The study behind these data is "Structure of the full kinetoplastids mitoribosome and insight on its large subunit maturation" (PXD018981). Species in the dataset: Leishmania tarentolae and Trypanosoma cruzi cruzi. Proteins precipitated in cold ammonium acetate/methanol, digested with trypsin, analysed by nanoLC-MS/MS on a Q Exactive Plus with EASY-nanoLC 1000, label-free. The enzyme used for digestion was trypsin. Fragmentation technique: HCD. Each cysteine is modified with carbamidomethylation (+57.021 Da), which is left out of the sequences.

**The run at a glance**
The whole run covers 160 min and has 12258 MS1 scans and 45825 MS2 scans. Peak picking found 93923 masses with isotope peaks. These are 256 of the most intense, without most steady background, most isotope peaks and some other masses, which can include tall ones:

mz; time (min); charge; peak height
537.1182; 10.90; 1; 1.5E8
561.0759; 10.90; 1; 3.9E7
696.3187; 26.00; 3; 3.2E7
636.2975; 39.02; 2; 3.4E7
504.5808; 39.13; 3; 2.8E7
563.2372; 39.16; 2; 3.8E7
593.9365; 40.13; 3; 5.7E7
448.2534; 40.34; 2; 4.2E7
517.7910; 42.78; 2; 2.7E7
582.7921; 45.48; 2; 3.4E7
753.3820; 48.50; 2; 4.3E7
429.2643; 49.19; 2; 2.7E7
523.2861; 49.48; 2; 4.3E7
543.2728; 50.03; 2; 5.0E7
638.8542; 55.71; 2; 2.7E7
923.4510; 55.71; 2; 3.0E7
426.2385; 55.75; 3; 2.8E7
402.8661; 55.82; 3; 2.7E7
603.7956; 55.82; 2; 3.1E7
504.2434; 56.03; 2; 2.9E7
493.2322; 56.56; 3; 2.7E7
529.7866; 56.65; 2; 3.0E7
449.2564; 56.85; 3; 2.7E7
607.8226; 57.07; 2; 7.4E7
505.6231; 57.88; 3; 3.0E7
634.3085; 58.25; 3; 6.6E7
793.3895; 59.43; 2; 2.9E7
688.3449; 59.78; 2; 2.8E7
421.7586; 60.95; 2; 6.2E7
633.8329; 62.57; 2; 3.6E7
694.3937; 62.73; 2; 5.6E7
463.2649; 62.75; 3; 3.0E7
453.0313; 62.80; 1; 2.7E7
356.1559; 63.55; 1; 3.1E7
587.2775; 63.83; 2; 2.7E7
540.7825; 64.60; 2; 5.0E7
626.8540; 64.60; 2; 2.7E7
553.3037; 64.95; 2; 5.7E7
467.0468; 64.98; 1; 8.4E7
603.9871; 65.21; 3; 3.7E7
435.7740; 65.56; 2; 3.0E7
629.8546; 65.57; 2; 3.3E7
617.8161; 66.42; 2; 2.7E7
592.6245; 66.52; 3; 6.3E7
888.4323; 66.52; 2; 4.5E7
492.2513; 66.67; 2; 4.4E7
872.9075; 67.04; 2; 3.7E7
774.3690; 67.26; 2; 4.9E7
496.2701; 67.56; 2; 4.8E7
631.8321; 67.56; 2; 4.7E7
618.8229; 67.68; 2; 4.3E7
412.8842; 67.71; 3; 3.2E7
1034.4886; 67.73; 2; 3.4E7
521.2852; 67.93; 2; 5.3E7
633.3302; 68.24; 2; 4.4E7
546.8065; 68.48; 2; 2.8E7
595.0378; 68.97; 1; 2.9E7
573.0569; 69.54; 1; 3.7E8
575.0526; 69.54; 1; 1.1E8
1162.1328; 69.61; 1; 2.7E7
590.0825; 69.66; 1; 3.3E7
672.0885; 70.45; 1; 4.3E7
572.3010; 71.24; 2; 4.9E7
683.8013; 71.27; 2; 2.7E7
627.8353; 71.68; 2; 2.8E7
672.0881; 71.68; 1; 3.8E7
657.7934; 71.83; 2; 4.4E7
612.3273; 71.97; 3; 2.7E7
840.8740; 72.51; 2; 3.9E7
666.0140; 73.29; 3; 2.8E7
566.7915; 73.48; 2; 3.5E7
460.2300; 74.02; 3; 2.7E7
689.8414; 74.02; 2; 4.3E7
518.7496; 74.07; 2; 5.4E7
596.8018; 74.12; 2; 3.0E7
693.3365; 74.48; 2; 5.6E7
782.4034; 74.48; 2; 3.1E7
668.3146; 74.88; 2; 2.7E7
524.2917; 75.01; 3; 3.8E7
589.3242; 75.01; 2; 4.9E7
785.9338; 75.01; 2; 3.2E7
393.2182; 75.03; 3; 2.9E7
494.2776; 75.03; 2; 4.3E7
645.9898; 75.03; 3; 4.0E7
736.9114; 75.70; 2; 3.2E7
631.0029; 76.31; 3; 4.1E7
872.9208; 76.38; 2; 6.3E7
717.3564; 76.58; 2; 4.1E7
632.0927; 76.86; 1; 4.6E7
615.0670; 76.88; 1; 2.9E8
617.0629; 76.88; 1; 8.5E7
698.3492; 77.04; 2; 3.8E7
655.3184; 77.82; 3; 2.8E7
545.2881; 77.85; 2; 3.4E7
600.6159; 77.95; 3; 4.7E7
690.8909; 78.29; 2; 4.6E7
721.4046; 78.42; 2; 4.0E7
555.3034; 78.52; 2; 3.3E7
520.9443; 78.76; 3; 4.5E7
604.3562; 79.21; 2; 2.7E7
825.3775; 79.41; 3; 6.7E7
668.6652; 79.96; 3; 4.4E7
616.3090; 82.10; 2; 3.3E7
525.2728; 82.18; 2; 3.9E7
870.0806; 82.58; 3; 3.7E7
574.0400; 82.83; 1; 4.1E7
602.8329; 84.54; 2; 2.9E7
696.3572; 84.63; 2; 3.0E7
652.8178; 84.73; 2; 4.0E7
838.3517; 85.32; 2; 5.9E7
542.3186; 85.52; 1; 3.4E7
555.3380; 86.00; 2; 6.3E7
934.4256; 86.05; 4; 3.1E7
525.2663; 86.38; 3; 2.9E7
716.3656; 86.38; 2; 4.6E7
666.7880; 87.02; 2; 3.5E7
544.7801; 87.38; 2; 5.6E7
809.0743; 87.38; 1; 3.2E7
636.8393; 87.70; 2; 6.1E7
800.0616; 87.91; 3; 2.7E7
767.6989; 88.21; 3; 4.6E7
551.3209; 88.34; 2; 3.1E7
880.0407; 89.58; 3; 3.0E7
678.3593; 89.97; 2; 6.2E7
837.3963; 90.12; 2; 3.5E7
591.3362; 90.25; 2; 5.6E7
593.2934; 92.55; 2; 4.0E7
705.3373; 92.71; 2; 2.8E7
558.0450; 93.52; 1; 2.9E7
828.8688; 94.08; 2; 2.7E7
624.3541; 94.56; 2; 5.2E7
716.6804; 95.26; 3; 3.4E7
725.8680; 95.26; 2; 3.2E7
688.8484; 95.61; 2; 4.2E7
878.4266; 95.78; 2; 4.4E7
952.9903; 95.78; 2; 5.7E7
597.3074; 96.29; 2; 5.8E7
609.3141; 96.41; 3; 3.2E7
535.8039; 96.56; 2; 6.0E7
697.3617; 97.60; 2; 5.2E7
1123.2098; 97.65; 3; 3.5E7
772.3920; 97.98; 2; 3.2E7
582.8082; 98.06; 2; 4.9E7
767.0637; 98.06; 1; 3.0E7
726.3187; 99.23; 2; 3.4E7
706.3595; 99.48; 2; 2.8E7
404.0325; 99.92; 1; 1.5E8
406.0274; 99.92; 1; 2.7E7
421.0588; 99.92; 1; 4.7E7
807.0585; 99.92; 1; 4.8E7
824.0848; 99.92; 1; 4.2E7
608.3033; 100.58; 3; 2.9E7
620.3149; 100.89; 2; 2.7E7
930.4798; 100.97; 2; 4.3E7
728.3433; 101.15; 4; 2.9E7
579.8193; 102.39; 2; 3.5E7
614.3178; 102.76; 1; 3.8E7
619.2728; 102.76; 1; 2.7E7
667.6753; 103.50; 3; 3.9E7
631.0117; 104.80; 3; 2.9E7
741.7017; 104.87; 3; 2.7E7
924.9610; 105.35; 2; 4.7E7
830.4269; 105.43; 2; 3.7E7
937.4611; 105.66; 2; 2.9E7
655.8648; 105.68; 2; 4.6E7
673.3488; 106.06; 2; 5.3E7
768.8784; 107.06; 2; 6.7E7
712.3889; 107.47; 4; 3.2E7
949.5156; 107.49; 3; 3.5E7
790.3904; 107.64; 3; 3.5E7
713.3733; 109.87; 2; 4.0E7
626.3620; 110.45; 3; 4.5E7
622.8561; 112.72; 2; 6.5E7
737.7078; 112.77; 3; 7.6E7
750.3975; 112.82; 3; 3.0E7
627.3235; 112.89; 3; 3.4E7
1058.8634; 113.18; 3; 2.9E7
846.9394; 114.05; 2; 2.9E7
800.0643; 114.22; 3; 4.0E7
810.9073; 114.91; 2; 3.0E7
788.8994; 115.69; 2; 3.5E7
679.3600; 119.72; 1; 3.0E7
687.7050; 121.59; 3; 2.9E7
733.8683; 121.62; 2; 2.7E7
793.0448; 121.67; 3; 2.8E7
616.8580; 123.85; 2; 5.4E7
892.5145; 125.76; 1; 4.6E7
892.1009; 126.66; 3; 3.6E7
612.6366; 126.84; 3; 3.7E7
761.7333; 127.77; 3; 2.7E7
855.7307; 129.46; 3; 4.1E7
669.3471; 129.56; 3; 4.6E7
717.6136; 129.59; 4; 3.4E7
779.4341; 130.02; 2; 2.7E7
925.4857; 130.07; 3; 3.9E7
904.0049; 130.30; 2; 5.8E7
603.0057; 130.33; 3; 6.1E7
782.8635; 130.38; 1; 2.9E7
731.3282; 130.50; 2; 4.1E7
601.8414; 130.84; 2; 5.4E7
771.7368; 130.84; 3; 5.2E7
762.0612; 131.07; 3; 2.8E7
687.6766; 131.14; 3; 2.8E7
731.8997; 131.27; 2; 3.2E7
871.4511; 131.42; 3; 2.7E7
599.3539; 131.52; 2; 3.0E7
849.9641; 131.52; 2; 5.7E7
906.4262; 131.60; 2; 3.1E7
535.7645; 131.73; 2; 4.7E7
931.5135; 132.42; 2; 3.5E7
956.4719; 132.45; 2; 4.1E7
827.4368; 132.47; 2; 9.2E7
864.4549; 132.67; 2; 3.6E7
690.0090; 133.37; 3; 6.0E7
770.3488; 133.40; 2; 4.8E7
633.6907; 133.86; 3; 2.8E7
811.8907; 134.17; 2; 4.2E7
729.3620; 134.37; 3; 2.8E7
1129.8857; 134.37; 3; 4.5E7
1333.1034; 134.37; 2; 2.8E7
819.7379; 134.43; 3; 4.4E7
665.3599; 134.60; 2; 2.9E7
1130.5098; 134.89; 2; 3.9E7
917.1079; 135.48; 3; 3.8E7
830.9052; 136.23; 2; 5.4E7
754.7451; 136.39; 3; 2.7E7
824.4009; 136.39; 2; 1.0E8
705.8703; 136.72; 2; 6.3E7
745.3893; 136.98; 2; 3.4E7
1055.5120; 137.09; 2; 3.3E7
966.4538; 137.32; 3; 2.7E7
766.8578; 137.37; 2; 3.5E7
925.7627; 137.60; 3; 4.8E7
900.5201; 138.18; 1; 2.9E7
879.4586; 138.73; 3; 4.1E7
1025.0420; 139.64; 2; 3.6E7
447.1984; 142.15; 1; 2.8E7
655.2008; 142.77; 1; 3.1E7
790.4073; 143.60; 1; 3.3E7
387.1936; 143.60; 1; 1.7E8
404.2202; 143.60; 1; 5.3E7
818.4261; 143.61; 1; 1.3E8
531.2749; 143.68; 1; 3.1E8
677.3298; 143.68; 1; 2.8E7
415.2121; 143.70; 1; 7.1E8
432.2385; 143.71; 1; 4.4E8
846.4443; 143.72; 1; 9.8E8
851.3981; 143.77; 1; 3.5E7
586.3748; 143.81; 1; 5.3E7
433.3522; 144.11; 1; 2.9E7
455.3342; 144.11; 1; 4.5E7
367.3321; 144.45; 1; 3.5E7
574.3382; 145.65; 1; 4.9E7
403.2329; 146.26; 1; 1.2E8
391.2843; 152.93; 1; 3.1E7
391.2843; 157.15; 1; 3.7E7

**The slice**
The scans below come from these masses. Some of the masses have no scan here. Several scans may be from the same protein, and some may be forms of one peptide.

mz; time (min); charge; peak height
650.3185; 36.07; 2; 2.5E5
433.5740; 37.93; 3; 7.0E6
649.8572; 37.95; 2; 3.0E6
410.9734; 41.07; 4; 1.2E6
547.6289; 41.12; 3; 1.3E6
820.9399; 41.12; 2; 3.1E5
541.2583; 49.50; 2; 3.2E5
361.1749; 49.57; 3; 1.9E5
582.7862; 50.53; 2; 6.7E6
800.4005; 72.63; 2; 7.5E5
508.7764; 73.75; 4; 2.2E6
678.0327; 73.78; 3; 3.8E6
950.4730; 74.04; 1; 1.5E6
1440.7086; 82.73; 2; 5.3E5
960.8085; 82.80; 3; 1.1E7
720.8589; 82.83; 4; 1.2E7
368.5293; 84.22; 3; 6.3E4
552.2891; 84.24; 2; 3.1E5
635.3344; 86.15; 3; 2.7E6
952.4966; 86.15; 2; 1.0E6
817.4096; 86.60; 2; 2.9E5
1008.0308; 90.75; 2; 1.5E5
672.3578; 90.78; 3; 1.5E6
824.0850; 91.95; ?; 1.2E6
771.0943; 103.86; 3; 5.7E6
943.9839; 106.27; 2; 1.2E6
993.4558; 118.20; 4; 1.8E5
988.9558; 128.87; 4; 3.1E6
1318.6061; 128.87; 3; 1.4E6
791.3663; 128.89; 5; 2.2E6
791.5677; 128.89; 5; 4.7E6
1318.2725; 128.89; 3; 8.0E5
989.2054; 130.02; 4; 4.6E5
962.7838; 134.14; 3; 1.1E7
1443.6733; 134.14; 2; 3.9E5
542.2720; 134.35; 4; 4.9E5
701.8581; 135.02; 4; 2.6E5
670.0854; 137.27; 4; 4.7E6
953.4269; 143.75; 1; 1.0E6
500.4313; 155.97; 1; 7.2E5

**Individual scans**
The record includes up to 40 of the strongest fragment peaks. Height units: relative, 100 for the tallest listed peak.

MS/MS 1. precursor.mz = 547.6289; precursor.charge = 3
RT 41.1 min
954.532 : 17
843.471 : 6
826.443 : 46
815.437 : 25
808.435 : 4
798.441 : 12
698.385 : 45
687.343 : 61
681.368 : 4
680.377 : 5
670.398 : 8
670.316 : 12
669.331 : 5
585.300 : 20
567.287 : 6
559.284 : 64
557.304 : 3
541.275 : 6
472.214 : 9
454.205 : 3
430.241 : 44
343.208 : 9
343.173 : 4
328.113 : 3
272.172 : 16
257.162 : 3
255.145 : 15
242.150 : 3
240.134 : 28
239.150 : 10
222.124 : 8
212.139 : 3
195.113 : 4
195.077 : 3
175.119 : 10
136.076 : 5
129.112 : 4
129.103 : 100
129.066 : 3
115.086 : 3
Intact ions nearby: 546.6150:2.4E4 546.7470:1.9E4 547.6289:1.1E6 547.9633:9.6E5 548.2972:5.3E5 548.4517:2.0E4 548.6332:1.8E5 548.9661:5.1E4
Peptide: EGRELLQKQESAPR (prob. 0.99)
Fragment ions: 129.11: imm R, 175.12: y1, 242.15: internal LQ, 255.15: y2-17, 257.16: internal QK, 272.17: y2, 343.17: b3, 343.21: y3, 430.24: y4, 454.21: b4-18, 472.21: b4, 541.28: y5-18, 557.30: a5, 559.28: y5, 567.29: b5-18, 585.30: b5, 669.33: y6-18, 670.32: y6-17, 680.38: b6-18, 687.34: y6, 698.39: b6, 808.44: b7-18, 815.44: y7, 826.44: b7, 954.53: b8

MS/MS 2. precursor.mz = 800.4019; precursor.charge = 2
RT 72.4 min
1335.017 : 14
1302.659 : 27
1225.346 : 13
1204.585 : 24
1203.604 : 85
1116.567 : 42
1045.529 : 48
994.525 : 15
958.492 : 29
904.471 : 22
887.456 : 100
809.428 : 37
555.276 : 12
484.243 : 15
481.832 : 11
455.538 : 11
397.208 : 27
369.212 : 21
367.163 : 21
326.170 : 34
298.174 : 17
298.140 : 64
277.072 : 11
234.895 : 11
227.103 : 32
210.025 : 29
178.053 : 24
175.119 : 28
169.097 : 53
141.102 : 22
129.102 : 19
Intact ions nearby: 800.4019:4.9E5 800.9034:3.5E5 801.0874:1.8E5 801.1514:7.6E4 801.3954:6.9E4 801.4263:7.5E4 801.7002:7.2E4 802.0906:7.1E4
Peptide: APEVSASAPSLSEAQR (prob. 0.99)
Fragment ions: 141.10: a2, 169.10: b2, 175.12: y1, 227.10: internal PE, 298.14: b3, 298.17: internal PSL, 326.17: internal PEV, 369.21: a4, 397.21: b4, 484.24: b5, 555.28: b6, 887.46: y8, 958.49: y9, 1045.53: y10, 1116.57: y11, 1203.60: y12, 1302.66: y13

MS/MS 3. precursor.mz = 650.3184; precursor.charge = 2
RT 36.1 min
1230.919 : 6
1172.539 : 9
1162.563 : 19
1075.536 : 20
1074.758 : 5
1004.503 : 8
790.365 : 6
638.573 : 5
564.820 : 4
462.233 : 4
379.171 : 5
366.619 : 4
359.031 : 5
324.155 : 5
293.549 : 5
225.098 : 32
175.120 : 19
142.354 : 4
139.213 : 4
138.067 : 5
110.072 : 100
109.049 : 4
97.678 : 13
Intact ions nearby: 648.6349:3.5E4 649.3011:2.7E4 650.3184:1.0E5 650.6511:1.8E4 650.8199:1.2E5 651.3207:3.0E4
Peptide: HSATLQEATADR (prob. 0.99)
Fragment ions: 110.07: imm H, 175.12: y1, 225.10: b2, 379.17: b4-18, 462.23: y4, 790.37: y7, 1004.50: y9, 1075.54: y10, 1162.56: y11

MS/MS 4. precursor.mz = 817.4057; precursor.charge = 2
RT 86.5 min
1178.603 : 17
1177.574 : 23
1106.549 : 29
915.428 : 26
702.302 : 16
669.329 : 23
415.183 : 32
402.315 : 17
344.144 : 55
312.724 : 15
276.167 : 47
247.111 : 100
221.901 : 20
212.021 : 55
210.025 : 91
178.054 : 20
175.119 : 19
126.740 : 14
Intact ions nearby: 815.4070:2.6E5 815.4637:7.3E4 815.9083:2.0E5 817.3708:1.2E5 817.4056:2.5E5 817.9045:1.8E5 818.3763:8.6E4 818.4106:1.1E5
Peptide: LDDLAASQLTASGDTR (prob. 0.90)
Fragment ions: 175.12: y1, 276.17: y2, 344.14: b3, 415.18: internal DDLA, 1106.55: y11, 1177.57: y12

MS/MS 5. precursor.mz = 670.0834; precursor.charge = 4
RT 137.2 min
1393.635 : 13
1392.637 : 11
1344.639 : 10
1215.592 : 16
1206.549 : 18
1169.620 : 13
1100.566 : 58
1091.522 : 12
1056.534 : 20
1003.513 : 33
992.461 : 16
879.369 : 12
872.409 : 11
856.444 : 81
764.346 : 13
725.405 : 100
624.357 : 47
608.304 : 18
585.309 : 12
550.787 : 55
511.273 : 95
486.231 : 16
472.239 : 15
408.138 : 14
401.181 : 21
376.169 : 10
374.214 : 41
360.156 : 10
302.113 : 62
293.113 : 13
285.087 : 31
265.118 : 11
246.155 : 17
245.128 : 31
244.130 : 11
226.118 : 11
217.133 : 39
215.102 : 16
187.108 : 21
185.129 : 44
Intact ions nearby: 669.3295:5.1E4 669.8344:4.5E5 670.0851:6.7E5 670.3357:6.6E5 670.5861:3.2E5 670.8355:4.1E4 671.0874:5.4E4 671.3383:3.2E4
Peptide: ALWDVIDKDLYEDPFMTIHQAR at M+1 (prob. 0.99)
Fragment ions: 185.13: b2, 187.11: internal DV-28, 215.10: internal DV, 217.13: internal PF-28, 244.13: internal DK, 245.13: internal PF, 246.16: y2, 265.12: internal YE-28, 293.11: internal YE, 302.11: internal WD, 360.16: internal DPF, 374.21: y3, 376.17: internal PFM, 401.18: internal WDV, 408.14: internal YED, 472.24: internal IDKD, 486.23: b4, 511.27: y4, 550.79: y9^2, 608.30: y10^2, 624.36: y5, 725.41: y6, 856.44: y7, 1003.51: y8, 1056.53: b9, 1100.57: y9, 1169.62: b10, 1215.59: y10, 1344.64: y11

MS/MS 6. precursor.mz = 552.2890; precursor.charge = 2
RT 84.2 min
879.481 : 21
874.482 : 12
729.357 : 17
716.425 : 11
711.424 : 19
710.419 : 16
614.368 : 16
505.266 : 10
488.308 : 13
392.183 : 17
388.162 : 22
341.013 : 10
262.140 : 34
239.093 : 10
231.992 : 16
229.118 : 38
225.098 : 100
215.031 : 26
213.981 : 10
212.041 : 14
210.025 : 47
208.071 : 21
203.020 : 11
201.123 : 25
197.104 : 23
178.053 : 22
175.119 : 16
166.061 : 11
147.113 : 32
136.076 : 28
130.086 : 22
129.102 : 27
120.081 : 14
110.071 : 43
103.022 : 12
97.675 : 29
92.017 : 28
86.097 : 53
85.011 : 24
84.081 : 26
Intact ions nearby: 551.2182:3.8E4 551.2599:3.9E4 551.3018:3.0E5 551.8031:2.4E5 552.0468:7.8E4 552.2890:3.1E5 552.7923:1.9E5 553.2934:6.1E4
Peptide: SHYLDLIDK (prob. 0.99)
Fragment ions: 84.08: imm K-17, 86.10: imm L/I, 110.07: imm H, 129.10: y1-18, 130.09: y1-17, 136.08: imm Y, 147.11: y1, 197.10: a2, 201.12: internal LD-28, 225.10: b2, 229.12: internal LD, 262.14: y2, 388.16: b3, 392.18: internal YLD, 488.31: y4, 505.27: internal YLDL, 716.43: y6, 729.36: b6, 879.48: y7

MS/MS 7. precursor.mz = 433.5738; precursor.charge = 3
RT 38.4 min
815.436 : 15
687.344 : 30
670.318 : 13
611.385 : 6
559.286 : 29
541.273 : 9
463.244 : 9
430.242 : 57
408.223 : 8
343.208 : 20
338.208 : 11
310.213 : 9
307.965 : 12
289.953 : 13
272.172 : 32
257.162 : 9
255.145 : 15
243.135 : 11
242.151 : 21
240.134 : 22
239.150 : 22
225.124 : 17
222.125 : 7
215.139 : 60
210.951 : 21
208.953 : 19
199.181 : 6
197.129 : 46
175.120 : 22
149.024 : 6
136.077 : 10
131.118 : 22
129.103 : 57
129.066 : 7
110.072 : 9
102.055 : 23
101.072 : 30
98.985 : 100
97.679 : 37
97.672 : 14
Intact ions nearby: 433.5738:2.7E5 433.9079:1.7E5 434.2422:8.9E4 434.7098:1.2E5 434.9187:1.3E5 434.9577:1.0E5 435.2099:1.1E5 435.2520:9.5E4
Against scan 1, the neutral mass is about 342.17 Da lighter. The peaks in common include scan 1's y1, y2, y3, y4, y5, y6 and y7. Moved by the same mass: that scan's b5 to 243.14 (b2 here).
Peptide: ELLQKQESAPR (prob. 0.99)
Fragment ions: 101.07: imm Q, 102.06: a1, 175.12: y1, 215.14: a2, 225.12: b2-18, 242.15: internal LQ, 243.14: b2, 255.15: y2-17, 257.16: internal QK, 272.17: y2, 338.21: b3-18, 343.21: y3, 408.22: y7^2, 430.24: y4, 463.24: y8-18^2, 541.27: y5-18, 559.29: y5, 670.32: y6-17, 687.34: y6, 815.44: y7

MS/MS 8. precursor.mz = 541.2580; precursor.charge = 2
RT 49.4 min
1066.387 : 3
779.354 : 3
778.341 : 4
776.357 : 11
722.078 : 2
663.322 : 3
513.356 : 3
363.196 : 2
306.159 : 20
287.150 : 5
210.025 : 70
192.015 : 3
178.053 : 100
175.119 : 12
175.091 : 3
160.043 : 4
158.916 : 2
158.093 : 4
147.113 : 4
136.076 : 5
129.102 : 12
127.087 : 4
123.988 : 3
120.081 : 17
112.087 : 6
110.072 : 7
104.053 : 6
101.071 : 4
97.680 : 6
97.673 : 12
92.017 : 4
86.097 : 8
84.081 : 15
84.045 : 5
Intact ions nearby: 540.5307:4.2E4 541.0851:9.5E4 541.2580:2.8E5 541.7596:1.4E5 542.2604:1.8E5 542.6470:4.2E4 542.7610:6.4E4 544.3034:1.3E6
Peptide: FRDEVEMR (prob. 0.98)
Fragment ions: 84.05: imm E-18, 104.05: imm M, 112.09: imm R-17, 120.08: imm F, 158.09: y1-17, 175.12: y1, 287.15: b2-17, 306.16: y2, 776.36: b6, 778.34: y6

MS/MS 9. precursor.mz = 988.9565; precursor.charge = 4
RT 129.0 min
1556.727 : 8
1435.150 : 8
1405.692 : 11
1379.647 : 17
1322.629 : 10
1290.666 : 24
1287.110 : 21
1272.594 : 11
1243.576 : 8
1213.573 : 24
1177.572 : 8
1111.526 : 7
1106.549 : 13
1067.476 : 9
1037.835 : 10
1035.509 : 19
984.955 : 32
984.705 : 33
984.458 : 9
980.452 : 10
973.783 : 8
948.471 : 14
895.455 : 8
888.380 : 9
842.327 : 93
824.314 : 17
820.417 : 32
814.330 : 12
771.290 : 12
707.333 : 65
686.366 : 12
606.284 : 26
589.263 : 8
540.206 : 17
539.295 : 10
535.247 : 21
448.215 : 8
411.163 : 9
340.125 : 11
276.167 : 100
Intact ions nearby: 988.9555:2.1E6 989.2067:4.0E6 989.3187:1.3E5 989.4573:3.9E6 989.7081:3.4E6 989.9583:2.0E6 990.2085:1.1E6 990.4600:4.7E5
Relative to scan 4, this peptide measures about 2319.00 Da heavier. Recurring here: that scan's y2, y11 and y12.
Peptide: HSDAESSGAPKQNAFGFMDADRLDDLAASQLTASGDTR (prob. 0.99)
Fragment ions: 276.17: y2, 340.13: b3, 411.16: b4, 448.22: y4, 535.25: y5, 539.30: internal PKQNA, 540.21: b5, 589.26: y6-17, 606.28: y6, 686.37: internal PKQNAF, 707.33: y7, 771.29: b8, 814.33: a9, 820.42: y8, 824.31: b9-18, 842.33: b9, 888.38: b25^3, 895.46: y17^2, 948.47: y9, 984.46: prec-18^4, 984.71: prec-17^4, 984.96: prec-17^4 isotope, 1035.51: y10, 1037.84: y29^3, 1067.48: b11, 1106.55: y11, 1111.53: y21^2, 1177.57: y12, 1213.57: y23^2, 1243.58: y36^3, 1272.59: y37^3, 1287.11: y24^2, 1290.67: y13, 1322.63: y25^2, 1379.65: y26^2, 1405.69: y14, 1435.15: y27-17^2

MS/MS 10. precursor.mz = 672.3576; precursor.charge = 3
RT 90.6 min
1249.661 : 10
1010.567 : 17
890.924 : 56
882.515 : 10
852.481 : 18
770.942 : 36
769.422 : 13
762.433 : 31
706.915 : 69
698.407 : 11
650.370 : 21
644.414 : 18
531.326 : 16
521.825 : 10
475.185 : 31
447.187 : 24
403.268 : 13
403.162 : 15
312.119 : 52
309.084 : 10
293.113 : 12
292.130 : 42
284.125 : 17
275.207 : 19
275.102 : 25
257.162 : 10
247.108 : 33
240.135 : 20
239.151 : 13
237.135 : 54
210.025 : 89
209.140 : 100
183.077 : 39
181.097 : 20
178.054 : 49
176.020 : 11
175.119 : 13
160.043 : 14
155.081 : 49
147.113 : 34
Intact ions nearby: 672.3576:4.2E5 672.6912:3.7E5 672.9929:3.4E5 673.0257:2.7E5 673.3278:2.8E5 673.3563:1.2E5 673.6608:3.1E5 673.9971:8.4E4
Peptide: [-17.0265]-QAEYQLQERELLQQKK (prob. 0.99)
Fragment ions: 147.11: y1, 155.08: a2, 183.08: b2, 257.16: internal QK, 275.10: internal EY-18, 275.21: y2, 284.13: a3, 292.13: internal YQ, 293.11: internal EY, 312.12: b3, 403.27: y3, 447.19: a4, 475.19: b4, 521.83: y8^2, 531.33: y4, 644.41: y5, 650.37: y10^2, 698.41: y11-17^2, 706.92: y11^2, 762.43: y12-17^2, 770.94: y12^2, 852.48: y13^2

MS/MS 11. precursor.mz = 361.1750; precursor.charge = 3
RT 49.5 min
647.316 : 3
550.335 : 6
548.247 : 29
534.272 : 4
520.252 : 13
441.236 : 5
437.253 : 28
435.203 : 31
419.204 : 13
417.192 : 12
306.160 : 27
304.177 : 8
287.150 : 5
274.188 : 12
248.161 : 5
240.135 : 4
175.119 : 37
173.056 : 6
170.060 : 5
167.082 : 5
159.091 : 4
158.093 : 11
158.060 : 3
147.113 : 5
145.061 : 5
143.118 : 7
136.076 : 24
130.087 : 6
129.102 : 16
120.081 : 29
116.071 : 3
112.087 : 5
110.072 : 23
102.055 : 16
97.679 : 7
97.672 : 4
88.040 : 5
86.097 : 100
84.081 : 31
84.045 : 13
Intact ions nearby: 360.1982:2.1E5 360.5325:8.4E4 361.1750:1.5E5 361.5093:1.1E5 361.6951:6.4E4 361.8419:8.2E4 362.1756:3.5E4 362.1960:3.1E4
Peptide: FRDEVEMR (prob. 0.99)
Fragment ions: 84.05: imm E-18, 88.04: imm D, 102.06: imm E, 112.09: imm R-17, 120.08: imm F, 158.09: y1-17, 175.12: y1, 287.15: b2-17, 304.18: b2, 306.16: y2, 417.19: y3-18, 419.20: b3, 435.20: y3, 520.25: a4, 534.27: y4, 548.25: b4, 647.32: b5

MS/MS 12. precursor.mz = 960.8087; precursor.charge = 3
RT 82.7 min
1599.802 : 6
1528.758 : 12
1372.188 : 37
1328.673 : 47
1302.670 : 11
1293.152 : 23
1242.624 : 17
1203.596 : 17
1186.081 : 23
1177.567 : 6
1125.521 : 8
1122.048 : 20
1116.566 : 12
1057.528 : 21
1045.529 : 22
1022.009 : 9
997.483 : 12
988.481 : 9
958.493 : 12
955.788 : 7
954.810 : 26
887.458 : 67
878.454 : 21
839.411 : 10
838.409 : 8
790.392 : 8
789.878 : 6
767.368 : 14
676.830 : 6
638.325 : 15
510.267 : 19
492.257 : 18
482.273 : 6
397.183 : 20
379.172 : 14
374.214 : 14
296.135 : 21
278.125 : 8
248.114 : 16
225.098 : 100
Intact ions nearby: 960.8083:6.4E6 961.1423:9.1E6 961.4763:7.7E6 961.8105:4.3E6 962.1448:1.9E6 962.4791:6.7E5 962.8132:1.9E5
Against scan 2, this peptide measures about 1280.62 Da heavier. Recurring here: scan 2's y8, y9, y10, y11, y12 and y13.
Peptide: HSATLQEATADRAPEVSASAPSLSEAQR (prob. 0.99)
Fragment ions: 225.10: b2, 278.13: b3-18, 296.14: b3, 374.21: y3, 379.17: b4-18, 397.18: b4, 482.27: a5, 492.26: b5-18, 510.27: b5, 638.33: b6, 676.83: b13^2, 767.37: b7, 789.88: b15^2, 838.41: b8, 839.41: b16^2, 878.45: y17^2, 887.46: y8, 954.81: prec-18^3, 958.49: y9, 988.48: b20-18^2, 997.48: b20^2, 1022.01: y20^2, 1045.53: y10, 1057.53: y21^2, 1116.57: y11, 1122.05: y22^2, 1125.52: b11, 1177.57: y23-17^2, 1186.08: y23^2, 1203.60: y12, 1242.62: y24^2, 1293.15: y25^2, 1302.67: y13, 1328.67: y26^2, 1372.19: y27^2, 1528.76: y15, 1599.80: y16

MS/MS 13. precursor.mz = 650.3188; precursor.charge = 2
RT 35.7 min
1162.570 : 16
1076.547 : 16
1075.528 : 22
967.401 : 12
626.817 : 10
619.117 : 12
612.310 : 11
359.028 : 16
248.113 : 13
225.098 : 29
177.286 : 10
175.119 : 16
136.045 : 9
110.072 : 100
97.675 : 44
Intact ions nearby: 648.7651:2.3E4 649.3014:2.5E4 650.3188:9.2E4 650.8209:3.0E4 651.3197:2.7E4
Same precursor as scan 3 and at about the same time. The peaks in common include that scan's b2, y1, y10 and y11.
Peptide: HSATLQEATADR (prob. 0.90)
Fragment ions: 110.07: imm H, 175.12: y1, 225.10: b2, 1075.53: y10, 1162.57: y11

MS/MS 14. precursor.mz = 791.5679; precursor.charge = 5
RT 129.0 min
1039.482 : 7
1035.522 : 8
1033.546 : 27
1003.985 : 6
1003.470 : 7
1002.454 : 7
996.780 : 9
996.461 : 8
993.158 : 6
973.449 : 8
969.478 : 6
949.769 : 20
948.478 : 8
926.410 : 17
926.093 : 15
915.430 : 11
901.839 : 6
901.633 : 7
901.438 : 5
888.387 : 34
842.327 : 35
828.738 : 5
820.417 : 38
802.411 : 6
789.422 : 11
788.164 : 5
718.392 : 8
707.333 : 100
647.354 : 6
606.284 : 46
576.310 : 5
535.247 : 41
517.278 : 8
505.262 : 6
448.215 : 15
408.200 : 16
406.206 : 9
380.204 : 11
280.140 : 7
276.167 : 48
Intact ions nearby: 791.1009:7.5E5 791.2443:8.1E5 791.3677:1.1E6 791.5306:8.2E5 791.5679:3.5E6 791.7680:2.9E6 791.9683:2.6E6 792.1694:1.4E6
Peptide: HSDAESSGAPKQNAFGFMDADRLDDLAASQLTASGDTR at M+1 (prob. 0.90)
Fragment ions: 276.17: y2, 448.22: y4, 535.25: y5, 606.28: y6, 707.33: y7, 802.41: y8-18, 820.42: y8, 842.33: b9, 888.39: b25^3, 926.09: b26^3, 948.48: y9, 949.77: b27^3, 973.45: b28^3, 1002.45: b29^3

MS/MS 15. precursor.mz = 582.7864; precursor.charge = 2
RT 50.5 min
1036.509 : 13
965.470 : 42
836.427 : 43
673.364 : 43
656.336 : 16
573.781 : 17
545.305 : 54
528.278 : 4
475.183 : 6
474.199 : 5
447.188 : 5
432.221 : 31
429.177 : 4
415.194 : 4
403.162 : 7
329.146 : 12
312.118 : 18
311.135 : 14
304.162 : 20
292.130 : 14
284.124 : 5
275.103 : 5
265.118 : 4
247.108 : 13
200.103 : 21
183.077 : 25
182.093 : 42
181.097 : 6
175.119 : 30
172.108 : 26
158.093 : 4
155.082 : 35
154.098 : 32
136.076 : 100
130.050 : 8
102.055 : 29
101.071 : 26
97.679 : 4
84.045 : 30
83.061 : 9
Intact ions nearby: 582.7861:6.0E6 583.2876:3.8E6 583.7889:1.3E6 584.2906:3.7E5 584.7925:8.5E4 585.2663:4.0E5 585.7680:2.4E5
Peptide: QAEYQLQER (prob. 0.99)
Fragment ions: 84.05: imm E-18, 101.07: a1, 102.06: imm E, 136.08: imm Y, 158.09: y1-17, 172.11: a2, 175.12: y1, 182.09: b2-18, 183.08: b2-17, 200.10: b2, 292.13: internal YQ, 304.16: y2, 311.14: b3-18, 312.12: b3-17, 329.15: b3, 415.19: y3-17, 432.22: y3, 474.20: b4-18, 475.18: b4-17, 528.28: y4-17, 545.31: y4, 573.78: prec-18^2, 656.34: y5-17, 673.36: y5, 836.43: y6, 965.47: y7, 1036.51: y8

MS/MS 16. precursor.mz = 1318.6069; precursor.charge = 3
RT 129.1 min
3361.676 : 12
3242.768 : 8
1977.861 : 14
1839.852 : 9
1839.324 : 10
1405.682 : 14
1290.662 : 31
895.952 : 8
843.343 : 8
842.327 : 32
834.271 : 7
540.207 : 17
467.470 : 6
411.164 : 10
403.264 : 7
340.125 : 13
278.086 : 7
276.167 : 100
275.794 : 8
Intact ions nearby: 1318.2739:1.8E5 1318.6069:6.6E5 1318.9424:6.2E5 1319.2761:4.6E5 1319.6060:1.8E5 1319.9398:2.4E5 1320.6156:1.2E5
Peptide: HSDAESSGAPKQNAFGFMDADRLDDLAASQLTASGDTR at M+1 (prob. 0.60)
Fragment ions: 276.17: y2, 340.13: b3, 411.16: b4, 540.21: b5, 842.33: b9, 1290.66: y13, 1405.68: y14, 1839.32: b36^2, 1977.86: b19

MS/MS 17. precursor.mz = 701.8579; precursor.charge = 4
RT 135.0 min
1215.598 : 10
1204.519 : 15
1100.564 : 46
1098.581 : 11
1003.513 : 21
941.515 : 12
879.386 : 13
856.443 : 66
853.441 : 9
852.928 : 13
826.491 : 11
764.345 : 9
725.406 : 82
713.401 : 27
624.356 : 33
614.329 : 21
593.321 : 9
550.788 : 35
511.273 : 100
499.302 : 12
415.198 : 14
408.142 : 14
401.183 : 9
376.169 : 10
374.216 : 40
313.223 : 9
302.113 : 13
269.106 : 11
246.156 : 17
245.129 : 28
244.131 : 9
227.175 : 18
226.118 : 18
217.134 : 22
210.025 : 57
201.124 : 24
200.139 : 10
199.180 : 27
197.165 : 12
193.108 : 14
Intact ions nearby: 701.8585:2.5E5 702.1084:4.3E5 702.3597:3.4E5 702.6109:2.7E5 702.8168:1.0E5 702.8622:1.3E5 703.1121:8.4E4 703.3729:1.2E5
Peptide: KALWDVIDKDLYEDPFMTIHQAR (prob. 0.99)
Fragment ions: 200.14: b2, 217.13: internal PF-28, 244.13: internal DK, 245.13: internal PF, 246.16: y2, 302.11: internal WD, 313.22: b3, 374.22: y3, 376.17: internal PFM, 401.18: internal WDV, 408.14: internal YED, 415.20: internal LWD, 499.30: b4, 511.27: y4, 550.79: y9^2, 614.33: b5, 624.36: y5, 713.40: b6, 725.41: y6, 826.49: b7, 852.93: b14^2, 856.44: y7, 941.52: b8, 1003.51: y8, 1100.56: y9, 1215.60: y10

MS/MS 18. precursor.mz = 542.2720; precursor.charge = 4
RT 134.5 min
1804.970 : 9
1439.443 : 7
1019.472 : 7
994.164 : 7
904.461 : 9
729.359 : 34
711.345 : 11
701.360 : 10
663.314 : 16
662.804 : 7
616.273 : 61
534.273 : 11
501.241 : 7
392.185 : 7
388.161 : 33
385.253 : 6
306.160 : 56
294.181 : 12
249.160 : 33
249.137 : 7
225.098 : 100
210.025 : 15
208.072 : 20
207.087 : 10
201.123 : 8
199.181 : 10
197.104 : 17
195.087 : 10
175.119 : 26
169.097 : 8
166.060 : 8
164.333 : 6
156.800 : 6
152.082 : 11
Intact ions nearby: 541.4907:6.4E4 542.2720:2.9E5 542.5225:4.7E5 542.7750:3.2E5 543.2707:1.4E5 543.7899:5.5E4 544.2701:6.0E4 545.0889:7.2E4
Relative to scan 6, this peptide measures about 1062.50 Da heavier. Shared peaks include scan 6's b2, b3 and b6.
Peptide: SHYLDLIDKFRDEVEMR (prob. 0.99)
Fragment ions: 175.12: y1, 197.10: a2, 207.09: b2-18, 225.10: b2, 306.16: y2, 388.16: b3, 392.19: internal YLD, 501.24: b4, 534.27: y4, 616.27: b5, 663.31: y5, 701.36: a6, 711.35: b6-18, 729.36: b6

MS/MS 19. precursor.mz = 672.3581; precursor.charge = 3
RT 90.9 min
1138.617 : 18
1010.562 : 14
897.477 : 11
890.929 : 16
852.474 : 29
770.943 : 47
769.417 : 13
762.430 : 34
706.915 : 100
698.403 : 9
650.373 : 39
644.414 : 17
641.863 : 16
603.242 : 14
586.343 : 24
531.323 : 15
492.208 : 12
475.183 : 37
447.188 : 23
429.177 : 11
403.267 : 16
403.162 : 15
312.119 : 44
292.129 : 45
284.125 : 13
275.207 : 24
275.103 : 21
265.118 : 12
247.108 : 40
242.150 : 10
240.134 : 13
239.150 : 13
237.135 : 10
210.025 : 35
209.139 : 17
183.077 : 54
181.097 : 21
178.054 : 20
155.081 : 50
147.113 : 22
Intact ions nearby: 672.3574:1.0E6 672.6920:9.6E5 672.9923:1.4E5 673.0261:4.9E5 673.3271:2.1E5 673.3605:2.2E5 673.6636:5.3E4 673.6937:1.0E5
The same precursor as scan 10 and at about the same time. Shared peaks include that scan's y2, y3, y4, y5, y10^2, y11^2, y12^2 and y13^2.
Peptide: [-17.0265]-QAEYQLQERELLQQKK (prob. 0.99)
Fragment ions: 147.11: y1, 155.08: a2, 183.08: b2, 242.15: internal QL, 275.21: y2, 284.13: a3, 292.13: internal YQ, 312.12: b3, 403.27: y3, 447.19: a4, 475.18: b4, 492.21: internal AEYQ, 531.32: y4, 586.34: y9^2, 603.24: b5, 641.86: y10-17^2, 644.41: y5, 650.37: y10^2, 698.40: y11-17^2, 706.92: y11^2, 762.43: y12-17^2, 770.94: y12^2, 852.47: y13^2

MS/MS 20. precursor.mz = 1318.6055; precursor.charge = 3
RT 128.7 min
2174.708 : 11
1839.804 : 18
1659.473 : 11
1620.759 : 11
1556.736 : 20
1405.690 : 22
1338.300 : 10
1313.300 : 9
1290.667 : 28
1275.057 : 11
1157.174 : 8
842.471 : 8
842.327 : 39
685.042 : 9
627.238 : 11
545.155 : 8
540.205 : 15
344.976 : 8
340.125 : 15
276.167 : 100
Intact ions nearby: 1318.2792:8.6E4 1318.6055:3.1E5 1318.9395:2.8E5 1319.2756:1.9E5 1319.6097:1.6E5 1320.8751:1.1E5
Peptide: HSDAESSGAPKQN[+0.9840]AFGFMDADRLDDLAASQLTASGDTR (prob. 0.45); HSDAESSGAPKQ[+0.9840]NAFGFMDADRLDDLAASQLTASGDTR (prob. 0.10)
Fragment ions, assuming the first: 276.17: y2, 340.13: b3, 540.21: b5, 627.24: b6, 842.33: b9, 1275.06: b24^2, 1290.67: y13, 1405.69: y14, 1556.74: y29^2, 1620.76: y31^2, 1839.80: b36^2

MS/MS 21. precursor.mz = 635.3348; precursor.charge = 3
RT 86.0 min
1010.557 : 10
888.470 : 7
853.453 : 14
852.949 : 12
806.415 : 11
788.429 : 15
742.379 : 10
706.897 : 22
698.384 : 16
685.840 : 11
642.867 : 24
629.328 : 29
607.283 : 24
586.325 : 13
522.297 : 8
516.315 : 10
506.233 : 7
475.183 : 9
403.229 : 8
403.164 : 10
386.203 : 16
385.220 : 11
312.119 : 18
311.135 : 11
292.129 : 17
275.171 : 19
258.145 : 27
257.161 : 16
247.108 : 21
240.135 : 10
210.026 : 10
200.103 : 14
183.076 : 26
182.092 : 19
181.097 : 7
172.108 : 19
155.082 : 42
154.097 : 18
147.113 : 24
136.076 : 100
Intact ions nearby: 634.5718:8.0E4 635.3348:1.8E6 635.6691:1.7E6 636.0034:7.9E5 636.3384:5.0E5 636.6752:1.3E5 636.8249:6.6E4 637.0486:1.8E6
Peptide: QAEYQLQERELLQQK (prob. 0.99)
Fragment ions: 136.08: imm Y, 147.11: y1, 172.11: a2, 182.09: b2-18, 183.08: b2-17, 200.10: b2, 257.16: y2-18, 258.15: y2-17, 275.17: y2, 292.13: internal YQ, 311.14: b3-18, 312.12: b3-17, 385.22: y3-18, 386.20: y3-17, 403.23: y3, 475.18: b4-17, 516.32: y4, 522.30: y8^2, 586.33: y9^2, 629.33: prec-18^3, 642.87: y10^2, 685.84: b11-18^2, 698.38: y11-17^2, 706.90: y11^2, 742.38: b12-18^2, 788.43: y12^2, 806.42: b13-18^2, 852.95: y13^2, 853.45: y13^2 isotope, 888.47: y14^2

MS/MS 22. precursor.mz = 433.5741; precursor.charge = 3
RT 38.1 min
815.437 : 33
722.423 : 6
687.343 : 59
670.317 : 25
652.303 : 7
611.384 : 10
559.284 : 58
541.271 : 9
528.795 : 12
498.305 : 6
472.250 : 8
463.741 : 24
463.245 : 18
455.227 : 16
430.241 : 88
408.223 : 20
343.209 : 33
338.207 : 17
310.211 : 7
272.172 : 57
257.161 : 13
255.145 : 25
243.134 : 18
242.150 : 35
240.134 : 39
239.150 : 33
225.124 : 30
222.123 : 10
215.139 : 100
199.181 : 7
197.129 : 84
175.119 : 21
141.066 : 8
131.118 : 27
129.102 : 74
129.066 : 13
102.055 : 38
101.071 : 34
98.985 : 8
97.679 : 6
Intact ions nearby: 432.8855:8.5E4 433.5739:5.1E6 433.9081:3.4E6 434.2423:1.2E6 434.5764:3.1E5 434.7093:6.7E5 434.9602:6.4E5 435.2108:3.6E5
Same precursor as scan 7 and at about the same time. The peaks in common include scan 7's y1, y2, y3, y4, y5, y6, y7 and y7^2.
Peptide: ELLQKQESAPR (prob. 0.99)
Fragment ions: 101.07: imm Q, 102.06: a1, 175.12: y1, 215.14: a2, 225.12: b2-18, 242.15: internal LQ, 243.13: b2, 255.15: y2-17, 257.16: internal QK, 272.17: y2, 338.21: b3-18, 343.21: y3, 408.22: y7^2, 430.24: y4, 463.25: y8-18^2, 463.74: y8-17^2, 472.25: y8^2, 498.31: internal LQKQ, 528.80: y9^2, 541.27: y5-18, 559.28: y5, 670.32: y6-17, 687.34: y6, 722.42: b6-18, 815.44: y7

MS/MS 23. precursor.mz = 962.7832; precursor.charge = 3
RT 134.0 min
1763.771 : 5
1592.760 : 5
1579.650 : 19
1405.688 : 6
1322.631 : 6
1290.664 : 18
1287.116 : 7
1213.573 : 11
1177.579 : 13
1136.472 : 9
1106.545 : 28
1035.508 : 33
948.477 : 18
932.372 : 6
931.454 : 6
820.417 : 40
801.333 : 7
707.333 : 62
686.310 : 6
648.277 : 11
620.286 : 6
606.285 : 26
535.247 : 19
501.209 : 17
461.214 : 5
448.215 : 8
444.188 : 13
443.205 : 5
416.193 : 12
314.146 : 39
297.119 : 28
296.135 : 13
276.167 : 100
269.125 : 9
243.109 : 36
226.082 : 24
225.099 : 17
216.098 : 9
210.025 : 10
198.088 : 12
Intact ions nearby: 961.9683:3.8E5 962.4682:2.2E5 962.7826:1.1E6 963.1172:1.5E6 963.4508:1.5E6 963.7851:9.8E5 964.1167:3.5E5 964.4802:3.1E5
Compared with scan 9, the neutral mass is about 1066.47 Da lighter. Shared peaks include scan 9's y9, y10, y11, y12, y13, y14, y23^2 and y25^2.
Peptide: QNAFGFMDADRLDDLAASQLTASGDTR (prob. 0.99)
Fragment ions: 216.10: y4-17^2, 225.10: b2-18, 226.08: b2-17, 243.11: b2, 276.17: y2, 296.14: b3-18, 297.12: b3-17, 314.15: b3, 443.21: b4-18, 444.19: b4-17, 448.22: y4, 461.21: b4, 501.21: b5-17, 535.25: y5, 606.29: y6, 648.28: b6-17, 707.33: y7, 820.42: y8, 931.45: y9-17, 948.48: y9, 1035.51: y10, 1106.55: y11, 1177.58: y12, 1213.57: y23^2, 1290.66: y13, 1322.63: y25^2, 1405.69: y14, 1579.65: b14-17, 1763.77: b16-17

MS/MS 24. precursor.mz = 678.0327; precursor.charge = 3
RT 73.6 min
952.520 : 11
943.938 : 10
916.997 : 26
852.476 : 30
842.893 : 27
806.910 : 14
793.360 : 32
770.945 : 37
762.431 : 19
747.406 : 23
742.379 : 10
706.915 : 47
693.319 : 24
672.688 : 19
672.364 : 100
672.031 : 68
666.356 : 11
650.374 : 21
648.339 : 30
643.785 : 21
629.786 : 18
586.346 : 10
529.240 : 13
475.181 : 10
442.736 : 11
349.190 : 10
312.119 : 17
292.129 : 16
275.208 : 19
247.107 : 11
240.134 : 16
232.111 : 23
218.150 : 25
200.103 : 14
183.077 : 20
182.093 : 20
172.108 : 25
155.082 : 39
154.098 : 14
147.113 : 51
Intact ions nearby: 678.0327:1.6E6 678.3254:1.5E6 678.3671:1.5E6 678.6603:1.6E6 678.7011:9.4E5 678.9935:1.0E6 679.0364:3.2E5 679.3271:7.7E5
Relative to scan 19, this peptide measures about 17.02 Da heavier. Recurring here: scan 19's y1, y2, y9^2, y10^2, y11^2, y12^2 and y13^2. Shifted by that mass: that scan's b2 to 200.10.
Peptide: QAEYQLQERELLQQKK (prob. 0.99)
Fragment ions: 147.11: y1, 172.11: a2, 182.09: b2-18, 183.08: b2-17, 200.10: b2, 275.21: y2, 292.13: internal YQ, 312.12: b3-17, 475.18: b4-17, 586.35: y9^2, 629.79: b10-17^2, 650.37: y10^2, 672.03: prec-18^3, 672.36: prec-18^3 isotope, 706.92: y11^2, 742.38: b12-18^2, 762.43: y12-17^2, 770.95: y12^2, 806.91: b13-17^2, 852.48: y13^2, 917.00: y14^2, 952.52: y15^2

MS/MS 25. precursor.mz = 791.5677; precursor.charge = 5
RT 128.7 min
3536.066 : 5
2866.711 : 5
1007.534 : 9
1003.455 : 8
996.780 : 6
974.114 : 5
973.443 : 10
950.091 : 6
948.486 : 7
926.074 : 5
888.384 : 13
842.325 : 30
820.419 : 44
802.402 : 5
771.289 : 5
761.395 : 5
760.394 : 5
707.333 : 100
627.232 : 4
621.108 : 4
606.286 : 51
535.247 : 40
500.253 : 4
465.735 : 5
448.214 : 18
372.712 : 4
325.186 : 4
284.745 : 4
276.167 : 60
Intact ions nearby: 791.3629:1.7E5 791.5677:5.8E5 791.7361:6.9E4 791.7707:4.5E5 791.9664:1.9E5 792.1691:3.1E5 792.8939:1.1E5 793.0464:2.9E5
Peptide: HSDAESSGAPKQNAFGFMDADRLDDLAASQLTASGDTR at M+1 (prob. 0.90)
Fragment ions: 276.17: y2, 448.21: y4, 465.74: y9-18^2, 535.25: y5, 606.29: y6, 627.23: b6, 707.33: y7, 771.29: b8, 802.40: y8-18, 820.42: y8, 842.33: b9, 888.38: b25^3, 926.07: b26^3, 948.49: y9, 973.44: b28^3

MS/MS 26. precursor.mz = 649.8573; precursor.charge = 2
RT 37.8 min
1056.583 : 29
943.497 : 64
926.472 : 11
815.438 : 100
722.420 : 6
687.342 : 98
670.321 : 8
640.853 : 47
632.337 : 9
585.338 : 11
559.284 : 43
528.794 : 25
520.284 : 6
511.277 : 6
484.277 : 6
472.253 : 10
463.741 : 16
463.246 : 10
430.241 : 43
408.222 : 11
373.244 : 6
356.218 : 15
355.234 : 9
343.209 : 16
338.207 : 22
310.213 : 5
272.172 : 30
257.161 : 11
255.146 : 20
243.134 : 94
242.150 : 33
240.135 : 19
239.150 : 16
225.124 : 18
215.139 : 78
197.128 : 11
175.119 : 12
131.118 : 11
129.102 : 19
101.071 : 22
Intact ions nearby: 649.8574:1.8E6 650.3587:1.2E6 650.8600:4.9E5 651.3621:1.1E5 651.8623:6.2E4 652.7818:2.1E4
The same neutral mass as scan 22, in a different charge state and at about the same time. Shared peaks include that scan's y3, y4, y5, y6, y7, y7^2, y8^2 and y9^2.
Peptide: ELLQKQESAPR (prob. 0.99)
Fragment ions: 101.07: imm Q, 175.12: y1, 215.14: a2, 225.12: b2-18, 242.15: internal LQ, 243.13: b2, 255.15: y2-17, 257.16: internal QK, 272.17: y2, 338.21: b3-18, 343.21: y3, 355.23: internal LLQ, 356.22: b3, 408.22: y7^2, 430.24: y4, 463.25: y8-18^2, 463.74: y8-17^2, 472.25: y8^2, 484.28: b4, 520.28: y9-17^2, 528.79: y9^2, 559.28: y5, 585.34: y10^2, 640.85: prec-18^2, 670.32: y6-17, 687.34: y6, 722.42: b6-18, 815.44: y7, 926.47: y8-17, 943.50: y8, 1056.58: y9

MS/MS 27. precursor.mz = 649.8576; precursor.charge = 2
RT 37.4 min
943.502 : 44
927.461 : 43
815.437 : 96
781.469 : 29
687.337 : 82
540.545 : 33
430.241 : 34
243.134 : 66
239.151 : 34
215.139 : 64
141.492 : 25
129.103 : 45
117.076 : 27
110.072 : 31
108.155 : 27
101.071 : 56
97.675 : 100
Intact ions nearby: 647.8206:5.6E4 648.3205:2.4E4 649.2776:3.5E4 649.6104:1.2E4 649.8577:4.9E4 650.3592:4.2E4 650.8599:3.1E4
The same neutral mass as scan 22, at another charge. Shared peaks include that scan's b2, y4, y6 and y7.
Peptide: ELLQKQESAPR (prob. 0.99)
Fragment ions: 101.07: imm Q, 215.14: a2, 243.13: b2, 430.24: y4, 687.34: y6, 815.44: y7, 943.50: y8

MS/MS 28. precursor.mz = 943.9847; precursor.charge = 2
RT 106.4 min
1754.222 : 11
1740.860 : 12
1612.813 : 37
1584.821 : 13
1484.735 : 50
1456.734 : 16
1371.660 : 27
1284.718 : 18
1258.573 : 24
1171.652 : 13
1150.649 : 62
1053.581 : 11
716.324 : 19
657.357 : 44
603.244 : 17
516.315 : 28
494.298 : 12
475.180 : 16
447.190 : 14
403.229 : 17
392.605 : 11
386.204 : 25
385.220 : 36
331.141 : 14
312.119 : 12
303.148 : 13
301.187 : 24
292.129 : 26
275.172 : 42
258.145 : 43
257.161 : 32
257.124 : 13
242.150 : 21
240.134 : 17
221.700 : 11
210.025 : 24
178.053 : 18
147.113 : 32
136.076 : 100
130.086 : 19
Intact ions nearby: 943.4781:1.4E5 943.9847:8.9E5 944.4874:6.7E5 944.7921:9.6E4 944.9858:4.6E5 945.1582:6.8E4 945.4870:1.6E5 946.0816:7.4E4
Compared with scan 21, the neutral mass is about 17.03 Da lighter. The peaks in common include that scan's y1, y2, y3 and y4.
Peptide: [-17.0265]-QAEYQLQERELLQQK (prob. 0.99)
Fragment ions: 130.09: y1-17, 136.08: imm Y, 147.11: y1, 242.15: internal QL, 257.12: internal QQ, 257.16: y2-18, 258.15: y2-17, 275.17: y2, 292.13: internal YQ, 312.12: b3, 385.22: y3-18, 386.20: y3-17, 403.23: y3, 447.19: a4, 475.18: b4, 516.32: y4, 603.24: b5, 716.32: b6, 1171.65: y9, 1258.57: b10, 1284.72: y10, 1371.66: b11, 1484.74: b12, 1612.81: b13, 1740.86: b14

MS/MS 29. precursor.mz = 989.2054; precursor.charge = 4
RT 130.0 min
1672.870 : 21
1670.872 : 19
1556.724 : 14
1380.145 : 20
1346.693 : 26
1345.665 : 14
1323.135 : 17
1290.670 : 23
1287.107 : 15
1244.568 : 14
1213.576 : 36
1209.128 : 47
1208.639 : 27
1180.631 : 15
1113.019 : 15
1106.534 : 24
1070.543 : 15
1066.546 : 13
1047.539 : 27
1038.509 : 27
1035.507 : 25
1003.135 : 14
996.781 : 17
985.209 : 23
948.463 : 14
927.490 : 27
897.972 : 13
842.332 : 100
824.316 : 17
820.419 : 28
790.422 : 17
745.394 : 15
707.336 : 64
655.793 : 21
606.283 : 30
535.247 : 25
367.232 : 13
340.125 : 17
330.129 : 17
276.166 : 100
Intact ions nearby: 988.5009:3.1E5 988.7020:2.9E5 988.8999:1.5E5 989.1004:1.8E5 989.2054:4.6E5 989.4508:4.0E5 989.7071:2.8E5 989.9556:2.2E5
Peptide: HSDAESSGAPKQNAFGFMDADRLDDLAASQLTASGDTR at M+1 (prob. 0.65); HSDAESSGAPKQN[+0.9840]AFGFMDADRLDDLAASQLTASGDTR (prob. 0.20)
Deamidation and a 13C precursor both add about 1 Da.
Fragment ions, assuming the first: 276.17: y2, 340.13: b3, 535.25: y5, 606.28: y6, 707.34: y7, 820.42: y8, 824.32: b9-18, 842.33: b9, 948.46: y9, 1035.51: y10, 1106.53: y11, 1213.58: y23^2, 1287.11: y24^2, 1290.67: y13

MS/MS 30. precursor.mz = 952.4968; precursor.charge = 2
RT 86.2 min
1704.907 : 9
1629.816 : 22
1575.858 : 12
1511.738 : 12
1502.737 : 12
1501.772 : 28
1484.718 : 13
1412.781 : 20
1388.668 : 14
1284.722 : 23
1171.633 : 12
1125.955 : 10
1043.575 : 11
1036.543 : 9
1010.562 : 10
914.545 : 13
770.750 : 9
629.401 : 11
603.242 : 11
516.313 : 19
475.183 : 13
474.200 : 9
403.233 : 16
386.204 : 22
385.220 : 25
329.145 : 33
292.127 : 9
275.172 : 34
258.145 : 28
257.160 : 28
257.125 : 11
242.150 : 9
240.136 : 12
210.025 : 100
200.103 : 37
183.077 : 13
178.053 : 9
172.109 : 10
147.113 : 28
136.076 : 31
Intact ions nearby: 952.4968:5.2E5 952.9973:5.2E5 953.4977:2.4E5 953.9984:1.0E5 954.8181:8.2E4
Same neutral mass as scan 21, in a different charge state and at about the same time. Recurring here: scan 21's b2, y1, y2, y3 and y4.
Peptide: QAEYQLQERELLQQK (prob. 0.99)
Fragment ions: 136.08: imm Y, 147.11: y1, 172.11: a2, 183.08: b2-17, 200.10: b2, 242.15: internal QL, 257.13: internal QQ, 257.16: y2-18, 258.15: y2-17, 275.17: y2, 292.13: internal YQ, 329.15: b3, 385.22: y3-18, 386.20: y3-17, 403.23: y3, 474.20: b4-18, 475.18: b4-17, 516.31: y4, 603.24: b5-17, 629.40: y5, 914.55: y7, 1043.58: y8, 1171.63: y9, 1284.72: y10, 1388.67: b11, 1412.78: y11, 1484.72: b12-17, 1501.77: b12, 1575.86: y12, 1629.82: b13, 1704.91: y13

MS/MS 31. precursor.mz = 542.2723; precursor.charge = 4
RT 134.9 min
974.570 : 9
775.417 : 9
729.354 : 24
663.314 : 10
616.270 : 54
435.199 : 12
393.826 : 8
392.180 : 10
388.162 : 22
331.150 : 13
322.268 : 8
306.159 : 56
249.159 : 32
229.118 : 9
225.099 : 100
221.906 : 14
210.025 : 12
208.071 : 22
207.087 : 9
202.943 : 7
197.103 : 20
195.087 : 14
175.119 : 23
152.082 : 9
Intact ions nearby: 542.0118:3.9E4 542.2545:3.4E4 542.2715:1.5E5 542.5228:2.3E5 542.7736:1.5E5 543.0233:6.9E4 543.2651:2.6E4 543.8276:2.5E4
The same precursor as scan 18 and at about the same time. Shared peaks include scan 18's b2, b3, b5, b6, y1, y2 and y5.
Peptide: SHYLDLIDKFRDEVEMR (prob. 0.99)
Fragment ions: 175.12: y1, 197.10: a2, 207.09: b2-18, 225.10: b2, 229.12: internal LD, 306.16: y2, 388.16: b3, 392.18: internal YLD, 435.20: y3, 616.27: b5, 663.31: y5, 729.35: b6

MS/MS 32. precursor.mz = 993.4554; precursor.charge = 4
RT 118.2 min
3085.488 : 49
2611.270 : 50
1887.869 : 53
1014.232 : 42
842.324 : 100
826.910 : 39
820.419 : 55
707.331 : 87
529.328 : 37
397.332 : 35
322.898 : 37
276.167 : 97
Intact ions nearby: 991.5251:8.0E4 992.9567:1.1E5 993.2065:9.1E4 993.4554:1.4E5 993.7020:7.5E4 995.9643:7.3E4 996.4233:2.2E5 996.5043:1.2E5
Peptide: HSDAESSGAPKQNAFGFM[+15.9949]DADRLDDLAASQLTASGDTR at M+2 (prob. 0.55)
Fragment ions: 276.17: y2, 707.33: y7, 820.42: y8, 842.32: b9, 1887.87: y18-17

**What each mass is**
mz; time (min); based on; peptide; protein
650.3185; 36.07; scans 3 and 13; HSATLQEATADR; Trichohyalin (A0A640KG94)
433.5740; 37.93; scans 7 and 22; ELLQKQESAPR; Trichohyalin (A0A640KG94)
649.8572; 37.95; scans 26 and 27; ELLQKQESAPR; Trichohyalin (A0A640KG94)
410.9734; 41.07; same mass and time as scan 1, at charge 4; EGRELLQKQESAPR; Trichohyalin (A0A640KG94)
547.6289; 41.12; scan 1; EGRELLQKQESAPR; Trichohyalin (A0A640KG94)
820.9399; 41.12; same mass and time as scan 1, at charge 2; EGRELLQKQESAPR; Trichohyalin (A0A640KG94)
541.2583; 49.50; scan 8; FRDEVEMR; Trichohyalin (A0A640KG94)
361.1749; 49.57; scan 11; FRDEVEMR; Trichohyalin (A0A640KG94)
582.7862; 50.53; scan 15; QAEYQLQER; Trichohyalin (A0A640KG94)
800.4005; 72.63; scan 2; APEVSASAPSLSEAQR; Trichohyalin (A0A640KG94)
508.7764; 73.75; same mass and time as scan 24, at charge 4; QAEYQLQERELLQQKK; Trichohyalin (A0A640KG94)
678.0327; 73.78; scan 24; QAEYQLQERELLQQKK; Trichohyalin (A0A640KG94)
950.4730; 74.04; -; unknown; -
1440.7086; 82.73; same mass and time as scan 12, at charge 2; HSATLQEATADRAPEVSASAPSLSEAQR; Trichohyalin (A0A640KG94)
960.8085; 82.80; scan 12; HSATLQEATADRAPEVSASAPSLSEAQR; Trichohyalin (A0A640KG94)
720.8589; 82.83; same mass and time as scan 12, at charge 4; HSATLQEATADRAPEVSASAPSLSEAQR; Trichohyalin (A0A640KG94)
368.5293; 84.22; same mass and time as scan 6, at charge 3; SHYLDLIDK; Trichohyalin (A0A640KG94)
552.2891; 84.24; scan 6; SHYLDLIDK; Trichohyalin (A0A640KG94)
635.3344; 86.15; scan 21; QAEYQLQERELLQQK; Trichohyalin (A0A640KG94)
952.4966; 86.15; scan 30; QAEYQLQERELLQQK; Trichohyalin (A0A640KG94)
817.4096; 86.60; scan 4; LDDLAASQLTASGDTR; Trichohyalin (A0A640KG94)
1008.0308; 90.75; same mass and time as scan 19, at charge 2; [-17.0265]-QAEYQLQERELLQQKK; Trichohyalin (A0A640KG94)
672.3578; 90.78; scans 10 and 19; [-17.0265]-QAEYQLQERELLQQKK; Trichohyalin (A0A640KG94)
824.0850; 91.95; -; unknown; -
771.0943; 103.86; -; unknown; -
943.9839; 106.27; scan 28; [-17.0265]-QAEYQLQERELLQQK; Trichohyalin (A0A640KG94)
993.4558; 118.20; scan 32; HSDAESSGAPKQNAFGFM[+15.9949]DADRLDDLAASQLTASGDTR at M+2 (uncertain); Trichohyalin (A0A640KG94), if the peptide is right
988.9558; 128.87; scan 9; HSDAESSGAPKQNAFGFMDADRLDDLAASQLTASGDTR; Trichohyalin (A0A640KG94)
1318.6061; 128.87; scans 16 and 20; HSDAESSGAPKQNAFGFMDADRLDDLAASQLTASGDTR at M+1 (uncertain); Trichohyalin (A0A640KG94), if the peptide is right
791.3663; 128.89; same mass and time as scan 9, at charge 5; HSDAESSGAPKQNAFGFMDADRLDDLAASQLTASGDTR; Trichohyalin (A0A640KG94)
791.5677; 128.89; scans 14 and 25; HSDAESSGAPKQNAFGFMDADRLDDLAASQLTASGDTR at M+1; Trichohyalin (A0A640KG94)
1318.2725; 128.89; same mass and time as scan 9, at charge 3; HSDAESSGAPKQNAFGFMDADRLDDLAASQLTASGDTR; Trichohyalin (A0A640KG94)
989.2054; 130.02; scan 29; HSDAESSGAPKQNAFGFMDADRLDDLAASQLTASGDTR at M+1 (uncertain); Trichohyalin (A0A640KG94)
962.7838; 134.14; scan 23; QNAFGFMDADRLDDLAASQLTASGDTR; Trichohyalin (A0A640KG94)
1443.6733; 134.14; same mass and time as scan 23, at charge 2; QNAFGFMDADRLDDLAASQLTASGDTR; Trichohyalin (A0A640KG94)
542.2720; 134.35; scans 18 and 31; SHYLDLIDKFRDEVEMR; Trichohyalin (A0A640KG94)
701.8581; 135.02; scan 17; KALWDVIDKDLYEDPFMTIHQAR; Trichohyalin (A0A640KG94)
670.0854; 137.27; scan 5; ALWDVIDKDLYEDPFMTIHQAR at M+1; Trichohyalin (A0A640KG94)
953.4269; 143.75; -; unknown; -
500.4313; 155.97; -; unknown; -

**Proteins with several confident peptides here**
- Scans 1, 2, 3, 4, 5, 6, 7, 8, 9, 10, 11, 12, 13, 14, 15, 17, 18, 19, 21, 22, 23, 24, 25, 26, 27, 28, 29, 30 and 31: 16 peptides of Trichohyalin (LtaPh_2210000, A0A640KG94). These scans cover residues 338-384, 389-454 and 458-480 of its 678 residues. Scans 16, 20 and 32 may belong here too.